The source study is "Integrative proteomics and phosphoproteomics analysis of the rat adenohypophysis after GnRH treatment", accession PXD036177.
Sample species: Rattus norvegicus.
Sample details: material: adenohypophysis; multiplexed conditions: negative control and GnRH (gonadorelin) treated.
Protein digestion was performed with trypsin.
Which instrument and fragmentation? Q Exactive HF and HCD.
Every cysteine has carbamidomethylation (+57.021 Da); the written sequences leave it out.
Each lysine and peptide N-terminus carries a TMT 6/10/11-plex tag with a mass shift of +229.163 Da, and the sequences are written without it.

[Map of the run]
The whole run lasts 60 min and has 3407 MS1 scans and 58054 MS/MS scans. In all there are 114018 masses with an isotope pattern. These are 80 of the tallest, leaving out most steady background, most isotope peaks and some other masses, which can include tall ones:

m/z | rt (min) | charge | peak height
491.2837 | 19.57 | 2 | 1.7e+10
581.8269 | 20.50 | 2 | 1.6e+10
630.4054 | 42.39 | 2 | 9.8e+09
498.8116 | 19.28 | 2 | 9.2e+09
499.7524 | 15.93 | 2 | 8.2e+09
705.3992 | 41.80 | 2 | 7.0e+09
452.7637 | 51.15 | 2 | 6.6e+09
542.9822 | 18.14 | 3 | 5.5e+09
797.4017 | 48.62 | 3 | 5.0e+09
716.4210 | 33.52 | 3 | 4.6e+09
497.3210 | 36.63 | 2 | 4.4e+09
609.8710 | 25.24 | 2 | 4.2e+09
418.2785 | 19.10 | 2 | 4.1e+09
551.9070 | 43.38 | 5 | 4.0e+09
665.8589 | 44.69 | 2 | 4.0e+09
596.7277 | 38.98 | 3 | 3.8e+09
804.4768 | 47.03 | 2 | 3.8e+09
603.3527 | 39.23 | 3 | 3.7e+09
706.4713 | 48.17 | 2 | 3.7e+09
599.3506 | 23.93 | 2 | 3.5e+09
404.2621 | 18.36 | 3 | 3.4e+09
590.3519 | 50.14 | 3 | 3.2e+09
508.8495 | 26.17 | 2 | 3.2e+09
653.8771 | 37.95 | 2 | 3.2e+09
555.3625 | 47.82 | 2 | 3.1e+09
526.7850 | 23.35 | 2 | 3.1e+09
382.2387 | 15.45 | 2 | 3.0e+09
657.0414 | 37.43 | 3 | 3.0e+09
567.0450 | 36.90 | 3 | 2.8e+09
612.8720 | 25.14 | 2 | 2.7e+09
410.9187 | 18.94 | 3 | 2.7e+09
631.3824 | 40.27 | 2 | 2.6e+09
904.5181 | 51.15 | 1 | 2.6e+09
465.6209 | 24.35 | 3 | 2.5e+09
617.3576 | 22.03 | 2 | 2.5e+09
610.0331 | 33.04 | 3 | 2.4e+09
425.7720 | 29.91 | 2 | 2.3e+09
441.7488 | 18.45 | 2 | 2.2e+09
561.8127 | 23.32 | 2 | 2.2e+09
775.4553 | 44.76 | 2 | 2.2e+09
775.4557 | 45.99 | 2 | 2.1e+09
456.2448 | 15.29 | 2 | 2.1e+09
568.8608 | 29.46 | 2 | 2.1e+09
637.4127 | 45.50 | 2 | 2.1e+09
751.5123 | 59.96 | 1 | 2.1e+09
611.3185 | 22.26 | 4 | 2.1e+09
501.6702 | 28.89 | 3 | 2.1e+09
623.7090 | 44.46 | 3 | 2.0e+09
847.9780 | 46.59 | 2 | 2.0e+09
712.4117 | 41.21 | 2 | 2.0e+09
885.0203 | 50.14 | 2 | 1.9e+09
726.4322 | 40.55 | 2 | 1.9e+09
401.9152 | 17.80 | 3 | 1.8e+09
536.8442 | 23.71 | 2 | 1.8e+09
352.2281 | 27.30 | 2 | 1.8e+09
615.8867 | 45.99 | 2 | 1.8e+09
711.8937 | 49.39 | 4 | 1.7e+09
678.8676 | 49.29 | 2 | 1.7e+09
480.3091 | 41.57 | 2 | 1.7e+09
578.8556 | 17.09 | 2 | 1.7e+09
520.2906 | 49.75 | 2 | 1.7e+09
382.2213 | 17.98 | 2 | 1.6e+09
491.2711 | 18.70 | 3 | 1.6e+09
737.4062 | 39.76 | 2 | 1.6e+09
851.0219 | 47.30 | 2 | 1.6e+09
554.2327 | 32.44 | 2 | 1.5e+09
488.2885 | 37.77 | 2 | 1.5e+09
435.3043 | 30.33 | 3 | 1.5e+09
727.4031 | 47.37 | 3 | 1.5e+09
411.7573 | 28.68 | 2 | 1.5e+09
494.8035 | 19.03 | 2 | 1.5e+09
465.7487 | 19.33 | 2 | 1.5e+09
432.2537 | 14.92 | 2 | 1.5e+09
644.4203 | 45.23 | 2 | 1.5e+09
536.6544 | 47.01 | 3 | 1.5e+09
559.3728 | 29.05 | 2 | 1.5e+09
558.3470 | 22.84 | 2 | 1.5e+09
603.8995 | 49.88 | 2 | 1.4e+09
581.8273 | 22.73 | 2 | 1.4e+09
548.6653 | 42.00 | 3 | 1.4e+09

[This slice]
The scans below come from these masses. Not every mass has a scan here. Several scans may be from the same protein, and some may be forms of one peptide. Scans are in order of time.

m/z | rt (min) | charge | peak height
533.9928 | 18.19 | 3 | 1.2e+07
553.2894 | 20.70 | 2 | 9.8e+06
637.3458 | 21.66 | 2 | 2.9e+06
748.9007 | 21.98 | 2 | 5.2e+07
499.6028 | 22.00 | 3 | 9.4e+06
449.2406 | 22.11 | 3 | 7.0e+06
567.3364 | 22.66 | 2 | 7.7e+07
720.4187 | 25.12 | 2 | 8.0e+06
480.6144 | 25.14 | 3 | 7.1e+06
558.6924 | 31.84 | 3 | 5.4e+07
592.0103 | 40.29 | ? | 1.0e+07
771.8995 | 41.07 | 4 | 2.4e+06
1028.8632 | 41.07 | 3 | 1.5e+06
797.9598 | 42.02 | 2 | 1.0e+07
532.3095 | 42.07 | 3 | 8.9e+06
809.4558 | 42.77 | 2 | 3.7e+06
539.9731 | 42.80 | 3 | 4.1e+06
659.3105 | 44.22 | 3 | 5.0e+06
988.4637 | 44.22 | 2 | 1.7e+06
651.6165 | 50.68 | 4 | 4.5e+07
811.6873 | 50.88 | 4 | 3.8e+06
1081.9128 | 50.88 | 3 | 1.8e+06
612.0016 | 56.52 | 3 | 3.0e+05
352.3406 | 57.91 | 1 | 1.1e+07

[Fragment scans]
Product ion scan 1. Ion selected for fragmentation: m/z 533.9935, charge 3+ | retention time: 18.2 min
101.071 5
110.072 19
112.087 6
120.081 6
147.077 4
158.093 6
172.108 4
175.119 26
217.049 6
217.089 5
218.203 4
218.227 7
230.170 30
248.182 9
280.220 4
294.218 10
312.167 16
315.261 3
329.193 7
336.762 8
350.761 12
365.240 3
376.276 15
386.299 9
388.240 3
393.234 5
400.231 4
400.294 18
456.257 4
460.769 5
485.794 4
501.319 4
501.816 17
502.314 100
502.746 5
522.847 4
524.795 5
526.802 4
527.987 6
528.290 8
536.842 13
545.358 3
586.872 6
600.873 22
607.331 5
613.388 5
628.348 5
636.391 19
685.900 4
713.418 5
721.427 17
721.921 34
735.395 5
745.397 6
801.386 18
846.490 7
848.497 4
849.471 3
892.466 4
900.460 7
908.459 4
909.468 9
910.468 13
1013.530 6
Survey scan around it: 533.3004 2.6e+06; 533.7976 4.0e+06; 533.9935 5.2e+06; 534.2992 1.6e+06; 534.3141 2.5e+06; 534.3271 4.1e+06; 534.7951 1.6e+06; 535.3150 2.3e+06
Candidate: KLVGSEQAPGR, almost certain
Matched peaks: 101.07 -> Q immonium | 112.09 -> R-NH3 immonium | 158.09 -> y1-NH3 | 175.12 -> y1 | 230.17 -> cleaved tag | 294.22 -> b1^2+ | 312.17 -> y3-NH3 | 329.19 -> y3 | 350.76 -> b2^2+ | 400.23 -> y4 | 400.29 -> b3^2+ | 527.99 -> precursor-H2O^3+ | 528.29 -> y5 | 536.84 -> b6^2+ | 600.87 -> b7^2+ | 636.39 -> b8^2+ | 801.39 -> y8 | 900.46 -> y9 | 1013.53 -> y10

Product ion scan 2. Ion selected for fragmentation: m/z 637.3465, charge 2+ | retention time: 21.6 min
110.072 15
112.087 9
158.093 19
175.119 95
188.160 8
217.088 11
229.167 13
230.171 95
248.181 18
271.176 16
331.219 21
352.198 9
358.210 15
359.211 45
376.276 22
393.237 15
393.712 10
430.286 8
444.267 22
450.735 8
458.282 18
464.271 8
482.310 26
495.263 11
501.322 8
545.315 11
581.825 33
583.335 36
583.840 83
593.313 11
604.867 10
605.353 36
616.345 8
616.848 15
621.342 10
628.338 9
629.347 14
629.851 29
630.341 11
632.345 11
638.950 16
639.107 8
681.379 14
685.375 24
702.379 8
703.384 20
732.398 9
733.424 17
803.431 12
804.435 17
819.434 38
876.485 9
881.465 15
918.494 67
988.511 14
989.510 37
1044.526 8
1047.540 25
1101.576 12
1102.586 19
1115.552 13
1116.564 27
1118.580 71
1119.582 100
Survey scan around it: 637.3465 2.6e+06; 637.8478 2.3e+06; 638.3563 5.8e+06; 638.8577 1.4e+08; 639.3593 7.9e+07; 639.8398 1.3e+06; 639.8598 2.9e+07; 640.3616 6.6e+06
Candidate: YAESSMK, highly likely
Matched peaks: 230.17 -> cleaved tag | 376.28 -> y1 | 393.24 -> b1 | 464.27 -> b2 | 593.31 -> b3 | 628.34 -> precursor-H2O^2+ | 681.38 -> y4 | 881.47 -> y6

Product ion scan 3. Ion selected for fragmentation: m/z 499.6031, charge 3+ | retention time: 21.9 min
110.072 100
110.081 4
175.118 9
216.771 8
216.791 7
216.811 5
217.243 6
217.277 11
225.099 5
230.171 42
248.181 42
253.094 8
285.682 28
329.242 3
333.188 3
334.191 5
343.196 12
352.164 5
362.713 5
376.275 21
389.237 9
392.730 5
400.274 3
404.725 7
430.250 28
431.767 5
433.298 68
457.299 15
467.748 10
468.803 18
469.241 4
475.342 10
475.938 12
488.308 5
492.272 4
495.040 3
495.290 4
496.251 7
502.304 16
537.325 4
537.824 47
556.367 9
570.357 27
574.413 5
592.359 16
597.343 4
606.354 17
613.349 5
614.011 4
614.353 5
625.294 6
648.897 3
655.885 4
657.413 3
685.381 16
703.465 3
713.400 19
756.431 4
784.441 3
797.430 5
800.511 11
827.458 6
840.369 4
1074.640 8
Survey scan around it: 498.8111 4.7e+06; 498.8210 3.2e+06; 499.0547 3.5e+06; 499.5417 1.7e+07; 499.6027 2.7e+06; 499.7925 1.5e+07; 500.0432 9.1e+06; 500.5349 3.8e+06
Candidate: VQVTSQEYSAR, highly likely
Matched peaks: 175.12 -> y1 | 230.17 -> cleaved tag | 329.24 -> b1 | 333.19 -> y3 | 457.30 -> b2 | 496.25 -> y4 | 556.37 -> b3 | 625.29 -> y5 | 657.41 -> b4 | 840.37 -> y7

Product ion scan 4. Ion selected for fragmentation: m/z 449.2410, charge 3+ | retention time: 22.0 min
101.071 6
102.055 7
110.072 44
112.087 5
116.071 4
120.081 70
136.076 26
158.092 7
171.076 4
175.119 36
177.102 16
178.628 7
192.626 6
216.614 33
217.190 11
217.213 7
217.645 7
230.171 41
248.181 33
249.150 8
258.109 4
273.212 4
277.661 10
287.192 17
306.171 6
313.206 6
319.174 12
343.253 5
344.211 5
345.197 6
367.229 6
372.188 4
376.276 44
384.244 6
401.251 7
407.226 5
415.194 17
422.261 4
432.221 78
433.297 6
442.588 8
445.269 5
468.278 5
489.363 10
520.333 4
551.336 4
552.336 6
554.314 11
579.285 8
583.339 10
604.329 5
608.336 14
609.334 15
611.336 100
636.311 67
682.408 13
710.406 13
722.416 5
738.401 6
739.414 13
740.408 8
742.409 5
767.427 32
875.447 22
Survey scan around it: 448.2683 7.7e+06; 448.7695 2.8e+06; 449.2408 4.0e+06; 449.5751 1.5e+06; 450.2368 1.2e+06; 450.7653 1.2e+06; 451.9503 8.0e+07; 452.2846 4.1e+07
Candidate: GPP[+15.9949]GGVGFP[+15.9949]GSR, more likely than not
Matched peaks: 112.09 -> R-NH3 immonium | 120.08 -> F immonium | 158.09 -> y1-NH3 | 171.08 -> internal P[+15.9949]G | 175.12 -> y1 | 216.61 -> y4^2+ | 230.17 -> cleaved tag | 258.11 -> internal P[+15.9949]GS | 287.19 -> b1 | 319.17 -> y3 | 384.24 -> b2 | 415.19 -> y4-NH3 | 432.22 -> y4 | 554.31 -> b4 | 579.29 -> y5 | 583.34 -> a5 | 611.34 -> b5 | 636.31 -> y6 | 682.41 -> a6 | 710.41 -> b6 | 767.43 -> b7

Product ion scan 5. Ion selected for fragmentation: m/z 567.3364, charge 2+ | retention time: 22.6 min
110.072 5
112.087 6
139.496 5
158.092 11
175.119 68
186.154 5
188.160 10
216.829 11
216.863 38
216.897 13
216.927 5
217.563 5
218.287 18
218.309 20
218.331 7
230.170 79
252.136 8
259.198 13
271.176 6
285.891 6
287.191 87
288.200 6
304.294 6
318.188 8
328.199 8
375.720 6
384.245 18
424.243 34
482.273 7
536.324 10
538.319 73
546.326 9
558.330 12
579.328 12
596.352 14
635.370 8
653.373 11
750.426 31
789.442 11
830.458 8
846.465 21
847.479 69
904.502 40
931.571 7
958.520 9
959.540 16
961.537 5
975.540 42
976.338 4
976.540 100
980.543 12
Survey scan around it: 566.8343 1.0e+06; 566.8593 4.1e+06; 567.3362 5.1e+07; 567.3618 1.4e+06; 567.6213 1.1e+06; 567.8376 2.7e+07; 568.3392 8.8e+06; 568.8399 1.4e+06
Candidate: GPPGPPGGLR, almost certain
Matched peaks: 112.09 -> R-NH3 immonium | 158.09 -> y1-NH3 | 175.12 -> y1 | 230.17 -> cleaved tag | 252.14 -> internal PPG | 259.20 -> a1 | 271.18 -> y2-NH3 | 287.19 -> b1 | 288.20 -> y2 | 328.20 -> y3-NH3 | 375.72 -> y8^2+ | 384.25 -> b2 | 424.24 -> y9^2+ | 482.27 -> y5-NH3 | 538.32 -> b4 | 558.33 -> precursor-H2O^2+ | 579.33 -> y6-NH3 | 596.35 -> y6 | 635.37 -> b5 | 653.37 -> y7 | 750.43 -> y8 | 789.44 -> b7 | 830.46 -> y9-NH3 | 846.47 -> b8 | 847.48 -> y9

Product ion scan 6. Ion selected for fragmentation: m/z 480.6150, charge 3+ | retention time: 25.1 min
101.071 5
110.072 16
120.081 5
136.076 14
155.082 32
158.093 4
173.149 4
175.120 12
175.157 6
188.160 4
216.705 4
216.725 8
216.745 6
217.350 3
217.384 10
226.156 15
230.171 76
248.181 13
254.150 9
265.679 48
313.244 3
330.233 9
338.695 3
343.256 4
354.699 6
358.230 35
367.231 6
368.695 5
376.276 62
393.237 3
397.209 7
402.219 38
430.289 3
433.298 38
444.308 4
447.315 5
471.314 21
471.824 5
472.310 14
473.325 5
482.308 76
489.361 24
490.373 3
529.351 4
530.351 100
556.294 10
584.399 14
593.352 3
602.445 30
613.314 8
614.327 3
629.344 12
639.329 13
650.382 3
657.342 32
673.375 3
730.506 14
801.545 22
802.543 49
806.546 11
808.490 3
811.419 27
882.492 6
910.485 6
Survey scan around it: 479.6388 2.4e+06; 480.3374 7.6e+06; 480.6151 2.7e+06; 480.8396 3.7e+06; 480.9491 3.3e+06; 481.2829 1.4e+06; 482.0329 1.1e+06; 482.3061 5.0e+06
Candidate: GDPGTPGVPGK, almost certain
Matched peaks: 230.17 -> cleaved tag | 254.15 -> internal PGV | 265.68 -> y3^2+ | 376.28 -> y1 | 402.22 -> b2 | 433.30 -> y2 | 530.35 -> y3 | 556.29 -> b4 | 629.34 -> a5 | 639.33 -> b5-H2O | 657.34 -> b5 | 811.42 -> b7 | 882.49 -> a8 | 910.49 -> b8

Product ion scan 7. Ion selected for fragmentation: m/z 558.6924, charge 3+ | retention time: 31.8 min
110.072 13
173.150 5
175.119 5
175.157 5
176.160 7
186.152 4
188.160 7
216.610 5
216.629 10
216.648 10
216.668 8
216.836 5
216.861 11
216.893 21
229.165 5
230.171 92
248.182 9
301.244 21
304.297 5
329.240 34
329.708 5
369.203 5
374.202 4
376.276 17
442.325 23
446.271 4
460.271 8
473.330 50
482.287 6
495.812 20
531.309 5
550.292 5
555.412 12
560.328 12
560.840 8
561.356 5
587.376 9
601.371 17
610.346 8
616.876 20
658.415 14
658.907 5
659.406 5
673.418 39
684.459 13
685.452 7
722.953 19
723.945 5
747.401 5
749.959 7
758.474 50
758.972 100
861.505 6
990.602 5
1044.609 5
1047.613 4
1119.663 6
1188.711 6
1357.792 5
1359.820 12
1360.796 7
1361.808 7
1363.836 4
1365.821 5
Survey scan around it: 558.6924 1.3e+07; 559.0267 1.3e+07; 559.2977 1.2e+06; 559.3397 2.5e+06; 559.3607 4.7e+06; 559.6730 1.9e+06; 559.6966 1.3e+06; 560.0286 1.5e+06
Candidate: VIIECKPK, almost certain
Matched peaks: 230.17 -> cleaved tag | 301.24 -> a1 | 329.24 -> b1 | 376.28 -> y1 | 442.33 -> b2 | 473.33 -> y2 | 495.81 -> y4^2+ | 555.41 -> b3 | 560.33 -> y5^2+ | 601.37 -> b6^2+ | 616.88 -> y6^2+ | 673.42 -> y7^2+ | 684.46 -> b4 | 1119.66 -> y5

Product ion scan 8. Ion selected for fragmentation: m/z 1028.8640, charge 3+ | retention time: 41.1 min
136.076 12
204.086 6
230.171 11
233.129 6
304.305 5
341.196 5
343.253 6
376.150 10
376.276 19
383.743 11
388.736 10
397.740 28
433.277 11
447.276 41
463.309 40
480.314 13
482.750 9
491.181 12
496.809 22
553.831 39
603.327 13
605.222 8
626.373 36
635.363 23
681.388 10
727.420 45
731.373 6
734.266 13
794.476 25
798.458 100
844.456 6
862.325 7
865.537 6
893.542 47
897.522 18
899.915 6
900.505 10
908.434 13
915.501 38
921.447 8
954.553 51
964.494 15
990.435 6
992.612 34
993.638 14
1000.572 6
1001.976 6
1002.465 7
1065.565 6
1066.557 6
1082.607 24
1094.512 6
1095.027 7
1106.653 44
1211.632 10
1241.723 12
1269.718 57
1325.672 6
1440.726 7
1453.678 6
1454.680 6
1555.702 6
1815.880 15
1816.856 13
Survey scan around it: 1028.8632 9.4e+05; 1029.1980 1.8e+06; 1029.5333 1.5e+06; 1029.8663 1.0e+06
Candidate: LHGGSLVVNYPYDDNEQGVATYSK, almost certain
Matched peaks: 136.08 -> Y immonium | 230.17 -> cleaved tag | 341.20 -> b5^2+ | 343.25 -> b1 | 376.15 -> internal PYD | 376.28 -> y1 | 388.74 -> b6-H2O^2+ | 397.74 -> b6^2+ | 447.28 -> b7^2+ | 463.31 -> y2 | 480.31 -> b2 | 491.18 -> internal PYDD | 496.81 -> b8^2+ | 553.83 -> b9^2+ | 605.22 -> internal PYDDN | 626.37 -> y3 | 635.36 -> b10^2+ | 681.39 -> b5 | 727.42 -> y4 | 734.27 -> internal PYDDNE | 794.48 -> b6 | 798.46 -> y5 | 893.54 -> b7 | 897.52 -> y6 | 899.92 -> y14-NH3^2+ | 908.43 -> y14^2+ | 954.55 -> y7 | 992.61 -> b8 | 1082.61 -> y8 | 1106.65 -> b9 | 1241.72 -> a10 | 1269.72 -> b10 | 1440.73 -> y11

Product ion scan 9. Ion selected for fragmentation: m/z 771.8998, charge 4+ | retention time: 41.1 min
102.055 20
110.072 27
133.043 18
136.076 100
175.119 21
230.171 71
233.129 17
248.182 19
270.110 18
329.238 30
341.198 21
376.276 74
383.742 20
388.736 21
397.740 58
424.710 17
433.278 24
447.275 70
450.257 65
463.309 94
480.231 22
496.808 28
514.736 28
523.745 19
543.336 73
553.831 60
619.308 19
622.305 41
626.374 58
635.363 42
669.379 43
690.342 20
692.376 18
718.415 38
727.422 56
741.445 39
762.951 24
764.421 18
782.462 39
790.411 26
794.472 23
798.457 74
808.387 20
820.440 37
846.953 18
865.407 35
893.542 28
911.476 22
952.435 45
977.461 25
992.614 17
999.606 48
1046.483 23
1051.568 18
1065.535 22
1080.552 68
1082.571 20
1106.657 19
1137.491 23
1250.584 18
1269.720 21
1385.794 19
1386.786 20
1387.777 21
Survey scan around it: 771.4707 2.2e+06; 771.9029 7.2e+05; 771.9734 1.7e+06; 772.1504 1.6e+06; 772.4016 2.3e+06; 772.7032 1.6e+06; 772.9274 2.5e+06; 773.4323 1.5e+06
Same neutral mass as scan 8, in a different charge state and at about the same time. Recurring here: that scan's b9^2+, b10, b10^2+, y1, y2, y3, y4 and y5.
Candidate: LHGGSLVVNYPYDDNEQGVATYSK, highly likely
Matched peaks: 102.06 -> E immonium | 110.07 -> H immonium | 136.08 -> Y immonium | 230.17 -> cleaved tag | 341.20 -> b5^2+ | 376.28 -> y1 | 388.74 -> b6-H2O^2+ | 397.74 -> b6^2+ | 447.28 -> b7^2+ | 463.31 -> y2 | 496.81 -> b8^2+ | 553.83 -> b9^2+ | 626.37 -> y3 | 635.36 -> b10^2+ | 727.42 -> y4 | 794.47 -> b6 | 798.46 -> y5 | 893.54 -> b7 | 992.61 -> b8 | 1106.66 -> b9 | 1269.72 -> b10

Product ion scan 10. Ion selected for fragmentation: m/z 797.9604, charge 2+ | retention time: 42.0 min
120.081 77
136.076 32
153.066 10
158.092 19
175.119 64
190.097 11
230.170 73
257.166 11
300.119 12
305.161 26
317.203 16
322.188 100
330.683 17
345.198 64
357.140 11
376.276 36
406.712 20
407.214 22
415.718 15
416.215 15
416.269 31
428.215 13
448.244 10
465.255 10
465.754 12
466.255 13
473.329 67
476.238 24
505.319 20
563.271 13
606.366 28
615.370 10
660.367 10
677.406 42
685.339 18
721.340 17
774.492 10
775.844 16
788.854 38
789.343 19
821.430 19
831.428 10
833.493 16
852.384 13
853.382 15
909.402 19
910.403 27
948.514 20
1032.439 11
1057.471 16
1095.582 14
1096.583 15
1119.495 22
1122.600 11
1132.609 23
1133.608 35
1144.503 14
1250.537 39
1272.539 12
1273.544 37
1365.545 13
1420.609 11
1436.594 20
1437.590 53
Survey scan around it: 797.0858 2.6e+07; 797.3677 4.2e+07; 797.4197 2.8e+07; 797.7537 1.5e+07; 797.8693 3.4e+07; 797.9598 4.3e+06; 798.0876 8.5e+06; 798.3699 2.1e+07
Candidate: SFLEDTTVPK, highly likely
Matched peaks: 120.08 -> F immonium | 230.17 -> cleaved tag | 317.20 -> b1 | 376.28 -> y1 | 473.33 -> y2 | 774.49 -> y5 | 821.43 -> b5
Likely also present: DMSGTMGFSEFR (2+, m/z 797.37): 175.12 -> y1 | 322.19 -> y2 | 476.24 -> b2 | 563.27 -> b3 | 721.34 -> b5 | 852.38 -> b6 | 909.40 -> b7 | 1272.54 -> b10

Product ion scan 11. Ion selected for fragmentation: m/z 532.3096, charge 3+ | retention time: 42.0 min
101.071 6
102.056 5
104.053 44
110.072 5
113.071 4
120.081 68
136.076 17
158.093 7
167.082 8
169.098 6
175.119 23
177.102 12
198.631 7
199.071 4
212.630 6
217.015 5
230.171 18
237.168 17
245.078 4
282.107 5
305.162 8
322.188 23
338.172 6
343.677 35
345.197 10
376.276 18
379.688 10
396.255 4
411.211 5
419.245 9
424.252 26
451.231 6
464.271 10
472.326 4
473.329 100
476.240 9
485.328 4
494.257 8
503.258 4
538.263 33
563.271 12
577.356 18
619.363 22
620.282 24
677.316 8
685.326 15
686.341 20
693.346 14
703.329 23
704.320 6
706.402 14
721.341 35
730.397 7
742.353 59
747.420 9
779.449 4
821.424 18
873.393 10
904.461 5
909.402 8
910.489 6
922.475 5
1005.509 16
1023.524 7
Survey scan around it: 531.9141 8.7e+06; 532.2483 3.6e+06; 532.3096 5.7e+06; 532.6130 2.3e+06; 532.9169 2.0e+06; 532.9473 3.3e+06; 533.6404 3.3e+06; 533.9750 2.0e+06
Same neutral mass as scan 10, in a different charge state and at about the same time. Shared peaks include scan 10's b5, y1 and y2.
Candidate: SFLEDTTVPK, almost certain
Matched peaks: 102.06 -> E immonium | 120.08 -> F immonium | 230.17 -> cleaved tag | 237.17 -> y2^2+ | 376.28 -> y1 | 464.27 -> b2 | 473.33 -> y2 | 577.36 -> b3 | 706.40 -> b4 | 821.42 -> b5 | 904.46 -> b6-H2O | 922.48 -> b6 | 1005.51 -> b7-H2O | 1023.52 -> b7
Likely also present: DMSGTMGFSEFR (3+, m/z 531.91): 175.12 -> y1 | 322.19 -> y2 | 451.23 -> y3 | 476.24 -> b2 | 538.26 -> y4 | 563.27 -> b3 | 721.34 -> b5 | 742.35 -> y6 | 873.39 -> y7 | 909.40 -> b7

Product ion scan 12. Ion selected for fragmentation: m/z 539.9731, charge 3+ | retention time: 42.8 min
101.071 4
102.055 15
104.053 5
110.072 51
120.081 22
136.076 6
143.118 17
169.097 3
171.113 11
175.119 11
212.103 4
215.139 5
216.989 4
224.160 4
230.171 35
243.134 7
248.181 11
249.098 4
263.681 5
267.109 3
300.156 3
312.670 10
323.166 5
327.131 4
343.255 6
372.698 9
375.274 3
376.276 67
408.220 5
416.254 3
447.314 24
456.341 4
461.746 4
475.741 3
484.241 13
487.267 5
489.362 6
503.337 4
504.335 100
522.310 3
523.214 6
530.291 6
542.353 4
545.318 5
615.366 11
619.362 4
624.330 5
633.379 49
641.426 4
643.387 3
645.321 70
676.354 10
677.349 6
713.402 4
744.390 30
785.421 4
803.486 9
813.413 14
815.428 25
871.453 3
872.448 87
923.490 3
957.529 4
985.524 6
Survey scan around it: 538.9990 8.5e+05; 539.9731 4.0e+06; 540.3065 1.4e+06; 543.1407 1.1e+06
Candidate: WNDVAGLEGAK, almost certain
Matched peaks: 102.06 -> E immonium | 143.12 -> internal VA-CO | 171.11 -> internal VA | 215.14 -> internal LE-CO | 224.16 -> y2^2+ | 230.17 -> cleaved tag | 243.13 -> internal LE | 300.16 -> internal GLE | 376.28 -> y1 | 416.25 -> b1 | 447.31 -> y2 | 504.34 -> y3 | 530.29 -> b2 | 615.37 -> y4-H2O | 633.38 -> y4 | 645.32 -> b3 | 744.39 -> b4 | 803.49 -> y6 | 815.43 -> b5 | 872.45 -> b6 | 985.52 -> b7

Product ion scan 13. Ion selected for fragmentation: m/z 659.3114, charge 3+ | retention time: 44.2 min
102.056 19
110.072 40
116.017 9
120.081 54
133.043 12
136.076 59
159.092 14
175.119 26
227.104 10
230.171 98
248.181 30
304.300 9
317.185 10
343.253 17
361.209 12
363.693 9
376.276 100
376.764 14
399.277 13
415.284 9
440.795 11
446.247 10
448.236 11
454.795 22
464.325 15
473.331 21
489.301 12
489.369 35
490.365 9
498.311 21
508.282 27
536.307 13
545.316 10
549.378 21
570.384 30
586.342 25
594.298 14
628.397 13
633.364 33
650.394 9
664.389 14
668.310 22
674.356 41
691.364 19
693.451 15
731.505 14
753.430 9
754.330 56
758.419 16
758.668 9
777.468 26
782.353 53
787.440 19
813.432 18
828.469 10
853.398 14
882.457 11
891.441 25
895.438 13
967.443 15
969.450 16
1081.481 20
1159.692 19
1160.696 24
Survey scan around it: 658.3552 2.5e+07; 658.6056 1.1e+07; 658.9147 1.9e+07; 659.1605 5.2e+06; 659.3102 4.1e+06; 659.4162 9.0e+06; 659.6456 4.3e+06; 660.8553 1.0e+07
Candidate: MFCNINNVCNFASR, almost certain
Matched peaks: 120.08 -> F immonium | 133.04 -> C(cam) immonium | 175.12 -> y1 | 230.17 -> cleaved tag | 361.21 -> b1 | 508.28 -> b2 | 594.30 -> y5 | 668.31 -> b3 | 754.33 -> y6 | 782.35 -> b4 | 853.40 -> y7 | 895.44 -> b5 | 967.44 -> y8 | 1081.48 -> y9

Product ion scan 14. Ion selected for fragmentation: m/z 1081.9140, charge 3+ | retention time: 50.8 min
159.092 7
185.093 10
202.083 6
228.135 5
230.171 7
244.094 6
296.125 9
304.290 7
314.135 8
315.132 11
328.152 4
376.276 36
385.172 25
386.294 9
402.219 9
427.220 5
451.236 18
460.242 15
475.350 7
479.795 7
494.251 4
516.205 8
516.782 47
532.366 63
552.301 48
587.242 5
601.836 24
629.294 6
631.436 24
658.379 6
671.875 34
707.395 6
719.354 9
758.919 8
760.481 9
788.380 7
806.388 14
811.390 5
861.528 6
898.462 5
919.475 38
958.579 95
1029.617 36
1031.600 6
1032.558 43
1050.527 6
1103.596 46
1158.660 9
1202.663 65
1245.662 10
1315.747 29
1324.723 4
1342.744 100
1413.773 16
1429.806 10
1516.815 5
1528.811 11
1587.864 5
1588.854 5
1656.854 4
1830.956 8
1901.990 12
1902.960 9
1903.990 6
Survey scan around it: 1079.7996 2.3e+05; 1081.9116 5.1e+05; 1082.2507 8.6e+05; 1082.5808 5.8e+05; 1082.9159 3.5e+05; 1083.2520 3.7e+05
Candidate: GDGPYSLIAVINSAQDAPSEAPTEVGVK, almost certain
Matched peaks: 185.09 -> internal PS | 202.08 -> internal NS | 228.14 -> internal IN | 230.17 -> cleaved tag | 244.09 -> internal QD | 296.13 -> internal PSE-H2O | 314.14 -> internal PSE | 315.13 -> internal AQD | 328.15 -> internal PTE | 376.28 -> y1 | 385.17 -> internal APSE | 402.22 -> b2 | 427.22 -> internal PTEV | 475.35 -> y2 | 479.80 -> y7^2+ | 532.37 -> y3 | 631.44 -> y4 | 671.88 -> y11^2+ | 707.40 -> y12^2+ | 719.35 -> b5 | 760.48 -> y5 | 788.38 -> b6-H2O | 806.39 -> b6 | 861.53 -> y6 | 919.48 -> b7 | 958.58 -> y7 | 1029.62 -> y8 | 1032.56 -> b8 | 1103.60 -> b9 | 1158.66 -> y9 | 1202.66 -> b10 | 1315.75 -> b11 | 1324.72 -> y11-H2O | 1342.74 -> y11 | 1413.77 -> y12 | 1429.81 -> b12 | 1516.82 -> b13 | 1528.81 -> y13 | 1587.86 -> b14 | 1588.85 -> b14 isotope | 1656.85 -> y14 | 1830.96 -> b16 | 1901.99 -> b17

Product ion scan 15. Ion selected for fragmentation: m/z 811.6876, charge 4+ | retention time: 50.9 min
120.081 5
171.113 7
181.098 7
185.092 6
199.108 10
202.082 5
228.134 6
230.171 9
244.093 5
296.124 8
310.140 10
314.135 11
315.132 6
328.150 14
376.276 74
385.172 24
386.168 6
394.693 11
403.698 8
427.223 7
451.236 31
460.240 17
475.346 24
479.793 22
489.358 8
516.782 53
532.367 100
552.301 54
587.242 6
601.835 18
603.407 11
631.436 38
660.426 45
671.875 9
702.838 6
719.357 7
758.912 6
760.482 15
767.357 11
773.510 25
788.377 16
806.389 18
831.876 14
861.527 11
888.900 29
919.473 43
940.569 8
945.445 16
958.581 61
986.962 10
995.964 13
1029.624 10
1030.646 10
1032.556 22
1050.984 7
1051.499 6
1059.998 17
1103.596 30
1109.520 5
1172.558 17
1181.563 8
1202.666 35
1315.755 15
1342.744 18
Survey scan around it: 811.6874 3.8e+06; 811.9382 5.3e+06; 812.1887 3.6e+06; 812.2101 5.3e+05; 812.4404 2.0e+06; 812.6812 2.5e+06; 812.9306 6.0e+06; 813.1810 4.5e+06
Same neutral mass as scan 14, at another charge and at about the same time. The peaks in common include that scan's y4, y5, y6, y7, y7^2+, y8, y11 and y11^2+.
Candidate: GDGPYSLIAVINSAQDAPSEAPTEVGVK, almost certain
Matched peaks: 171.11 -> internal AV | 181.10 -> internal PT-H2O | 185.09 -> internal PS | 199.11 -> internal PT | 202.08 -> internal NS | 228.13 -> internal IN | 230.17 -> cleaved tag | 244.09 -> internal QD | 296.12 -> internal PSE-H2O | 310.14 -> internal PTE-H2O | 314.14 -> internal PSE | 315.13 -> internal AQD | 328.15 -> internal PTE | 376.28 -> y1 | 385.17 -> internal APSE | 386.17 -> internal AQDA | 427.22 -> internal PTEV | 475.35 -> y2 | 479.79 -> y7^2+ | 532.37 -> y3 | 631.44 -> y4 | 671.88 -> y11^2+ | 719.36 -> b5 | 760.48 -> y5 | 788.38 -> b6-H2O | 806.39 -> b6 | 861.53 -> y6 | 919.47 -> b7 | 940.57 -> y7-H2O | 958.58 -> y7 | 1029.62 -> y8 | 1032.56 -> b8 | 1103.60 -> b9 | 1202.67 -> b10 | 1315.76 -> b11 | 1342.74 -> y11
Likely also present: ITNDAREDEMEENLTQVGSILGNLK (4+, m/z 812.68): 489.36 -> y2 | 603.41 -> y3 | 660.43 -> y4 | 773.51 -> y5 | 1030.65 -> y8

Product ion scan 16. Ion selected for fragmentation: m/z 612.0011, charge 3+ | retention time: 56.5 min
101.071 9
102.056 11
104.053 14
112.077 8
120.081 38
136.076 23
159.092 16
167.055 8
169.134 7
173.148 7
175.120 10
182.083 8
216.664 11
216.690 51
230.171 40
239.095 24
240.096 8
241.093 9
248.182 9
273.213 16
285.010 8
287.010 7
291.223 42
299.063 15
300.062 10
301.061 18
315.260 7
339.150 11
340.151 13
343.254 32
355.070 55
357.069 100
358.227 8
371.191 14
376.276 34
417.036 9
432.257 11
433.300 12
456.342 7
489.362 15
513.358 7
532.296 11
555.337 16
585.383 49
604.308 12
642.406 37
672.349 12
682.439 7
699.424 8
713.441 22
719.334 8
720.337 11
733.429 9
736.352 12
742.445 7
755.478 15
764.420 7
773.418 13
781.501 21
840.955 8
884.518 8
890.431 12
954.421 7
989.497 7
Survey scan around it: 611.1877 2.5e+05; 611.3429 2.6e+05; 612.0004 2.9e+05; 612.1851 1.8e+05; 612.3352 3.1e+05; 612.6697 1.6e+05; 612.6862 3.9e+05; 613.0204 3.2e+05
Candidate: LLEPVVSMWDM[+15.9949]LR, almost certain
Matched peaks: 102.06 -> E immonium | 104.05 -> M immonium | 159.09 -> W immonium | 175.12 -> y1 | 230.17 -> cleaved tag | 315.26 -> a1 | 343.25 -> b1 | 456.34 -> b2 | 585.38 -> b3 | 672.35 -> y5-CH4SO | 682.44 -> b4 | 736.35 -> y5 | 781.50 -> b5 | 954.42 -> y7 | 989.50 -> y8-CH4SO

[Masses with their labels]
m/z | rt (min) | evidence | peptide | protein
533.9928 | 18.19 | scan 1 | KLVGSEQAPGR | Rabl6
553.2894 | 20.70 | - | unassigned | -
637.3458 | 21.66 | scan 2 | YAESSMK | Rabl6
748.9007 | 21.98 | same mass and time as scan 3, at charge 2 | VQVTSQEYSAR | Cntn1
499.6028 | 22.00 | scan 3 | VQVTSQEYSAR | Cntn1
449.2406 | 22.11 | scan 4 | GPP[+15.9949]GGVGFP[+15.9949]GSR (uncertain) | Col4a1, if the peptide is right
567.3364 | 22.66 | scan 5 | GPPGPPGGLR | Cntn1
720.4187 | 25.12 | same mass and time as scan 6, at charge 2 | GDPGTPGVPGK | Col4a1
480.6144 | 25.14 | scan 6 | GDPGTPGVPGK | Col4a1
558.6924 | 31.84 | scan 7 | VIIECKPK | Cntn1
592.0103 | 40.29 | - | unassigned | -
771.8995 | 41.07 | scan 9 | LHGGSLVVNYPYDDNEQGVATYSK | Cpd
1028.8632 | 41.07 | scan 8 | LHGGSLVVNYPYDDNEQGVATYSK | Cpd
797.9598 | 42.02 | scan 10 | SFLEDTTVPK | Rabl6
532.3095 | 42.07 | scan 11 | SFLEDTTVPK | Rabl6
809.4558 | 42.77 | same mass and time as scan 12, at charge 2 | WNDVAGLEGAK | Vps4a
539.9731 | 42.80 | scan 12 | WNDVAGLEGAK | Vps4a
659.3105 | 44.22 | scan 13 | MFCNINNVCNFASR | a variant or close relative of Col4a1
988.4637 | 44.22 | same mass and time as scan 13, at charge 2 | MFCNINNVCNFASR | a variant or close relative of Col4a1
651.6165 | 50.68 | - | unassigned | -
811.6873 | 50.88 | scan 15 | GDGPYSLIAVINSAQDAPSEAPTEVGVK | Cntn1
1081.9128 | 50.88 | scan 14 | GDGPYSLIAVINSAQDAPSEAPTEVGVK | Cntn1
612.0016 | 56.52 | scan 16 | LLEPVVSMWDM[+15.9949]LR | a variant or close relative of Vps4a
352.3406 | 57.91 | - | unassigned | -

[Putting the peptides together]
- Scans 1, 2, 10 and 11: 3 peptides of Rab-like protein 6 (Rabl6, A6JT87). These scans cover residues 7-17, 209-215 and 406-415 of its 731 residues.
- Scans 3, 5, 7, 14 and 15: 4 peptides of Contactin-1 (Cntn1, Q63198). These scans cover residues 432-439, 604-613, 793-820 and 859-869 of its 1021 residues.
- Scans 6 and 13: 2 peptides of Collagen type IV alpha 1 chain (Col4a1, F1MA59) or of its close relatives. Scan 4 may belong here too.
- Scans 12 and 16: 2 peptides of Vacuolar protein sorting-associated protein 4A (Vps4a, Q793F9) or of its close relatives.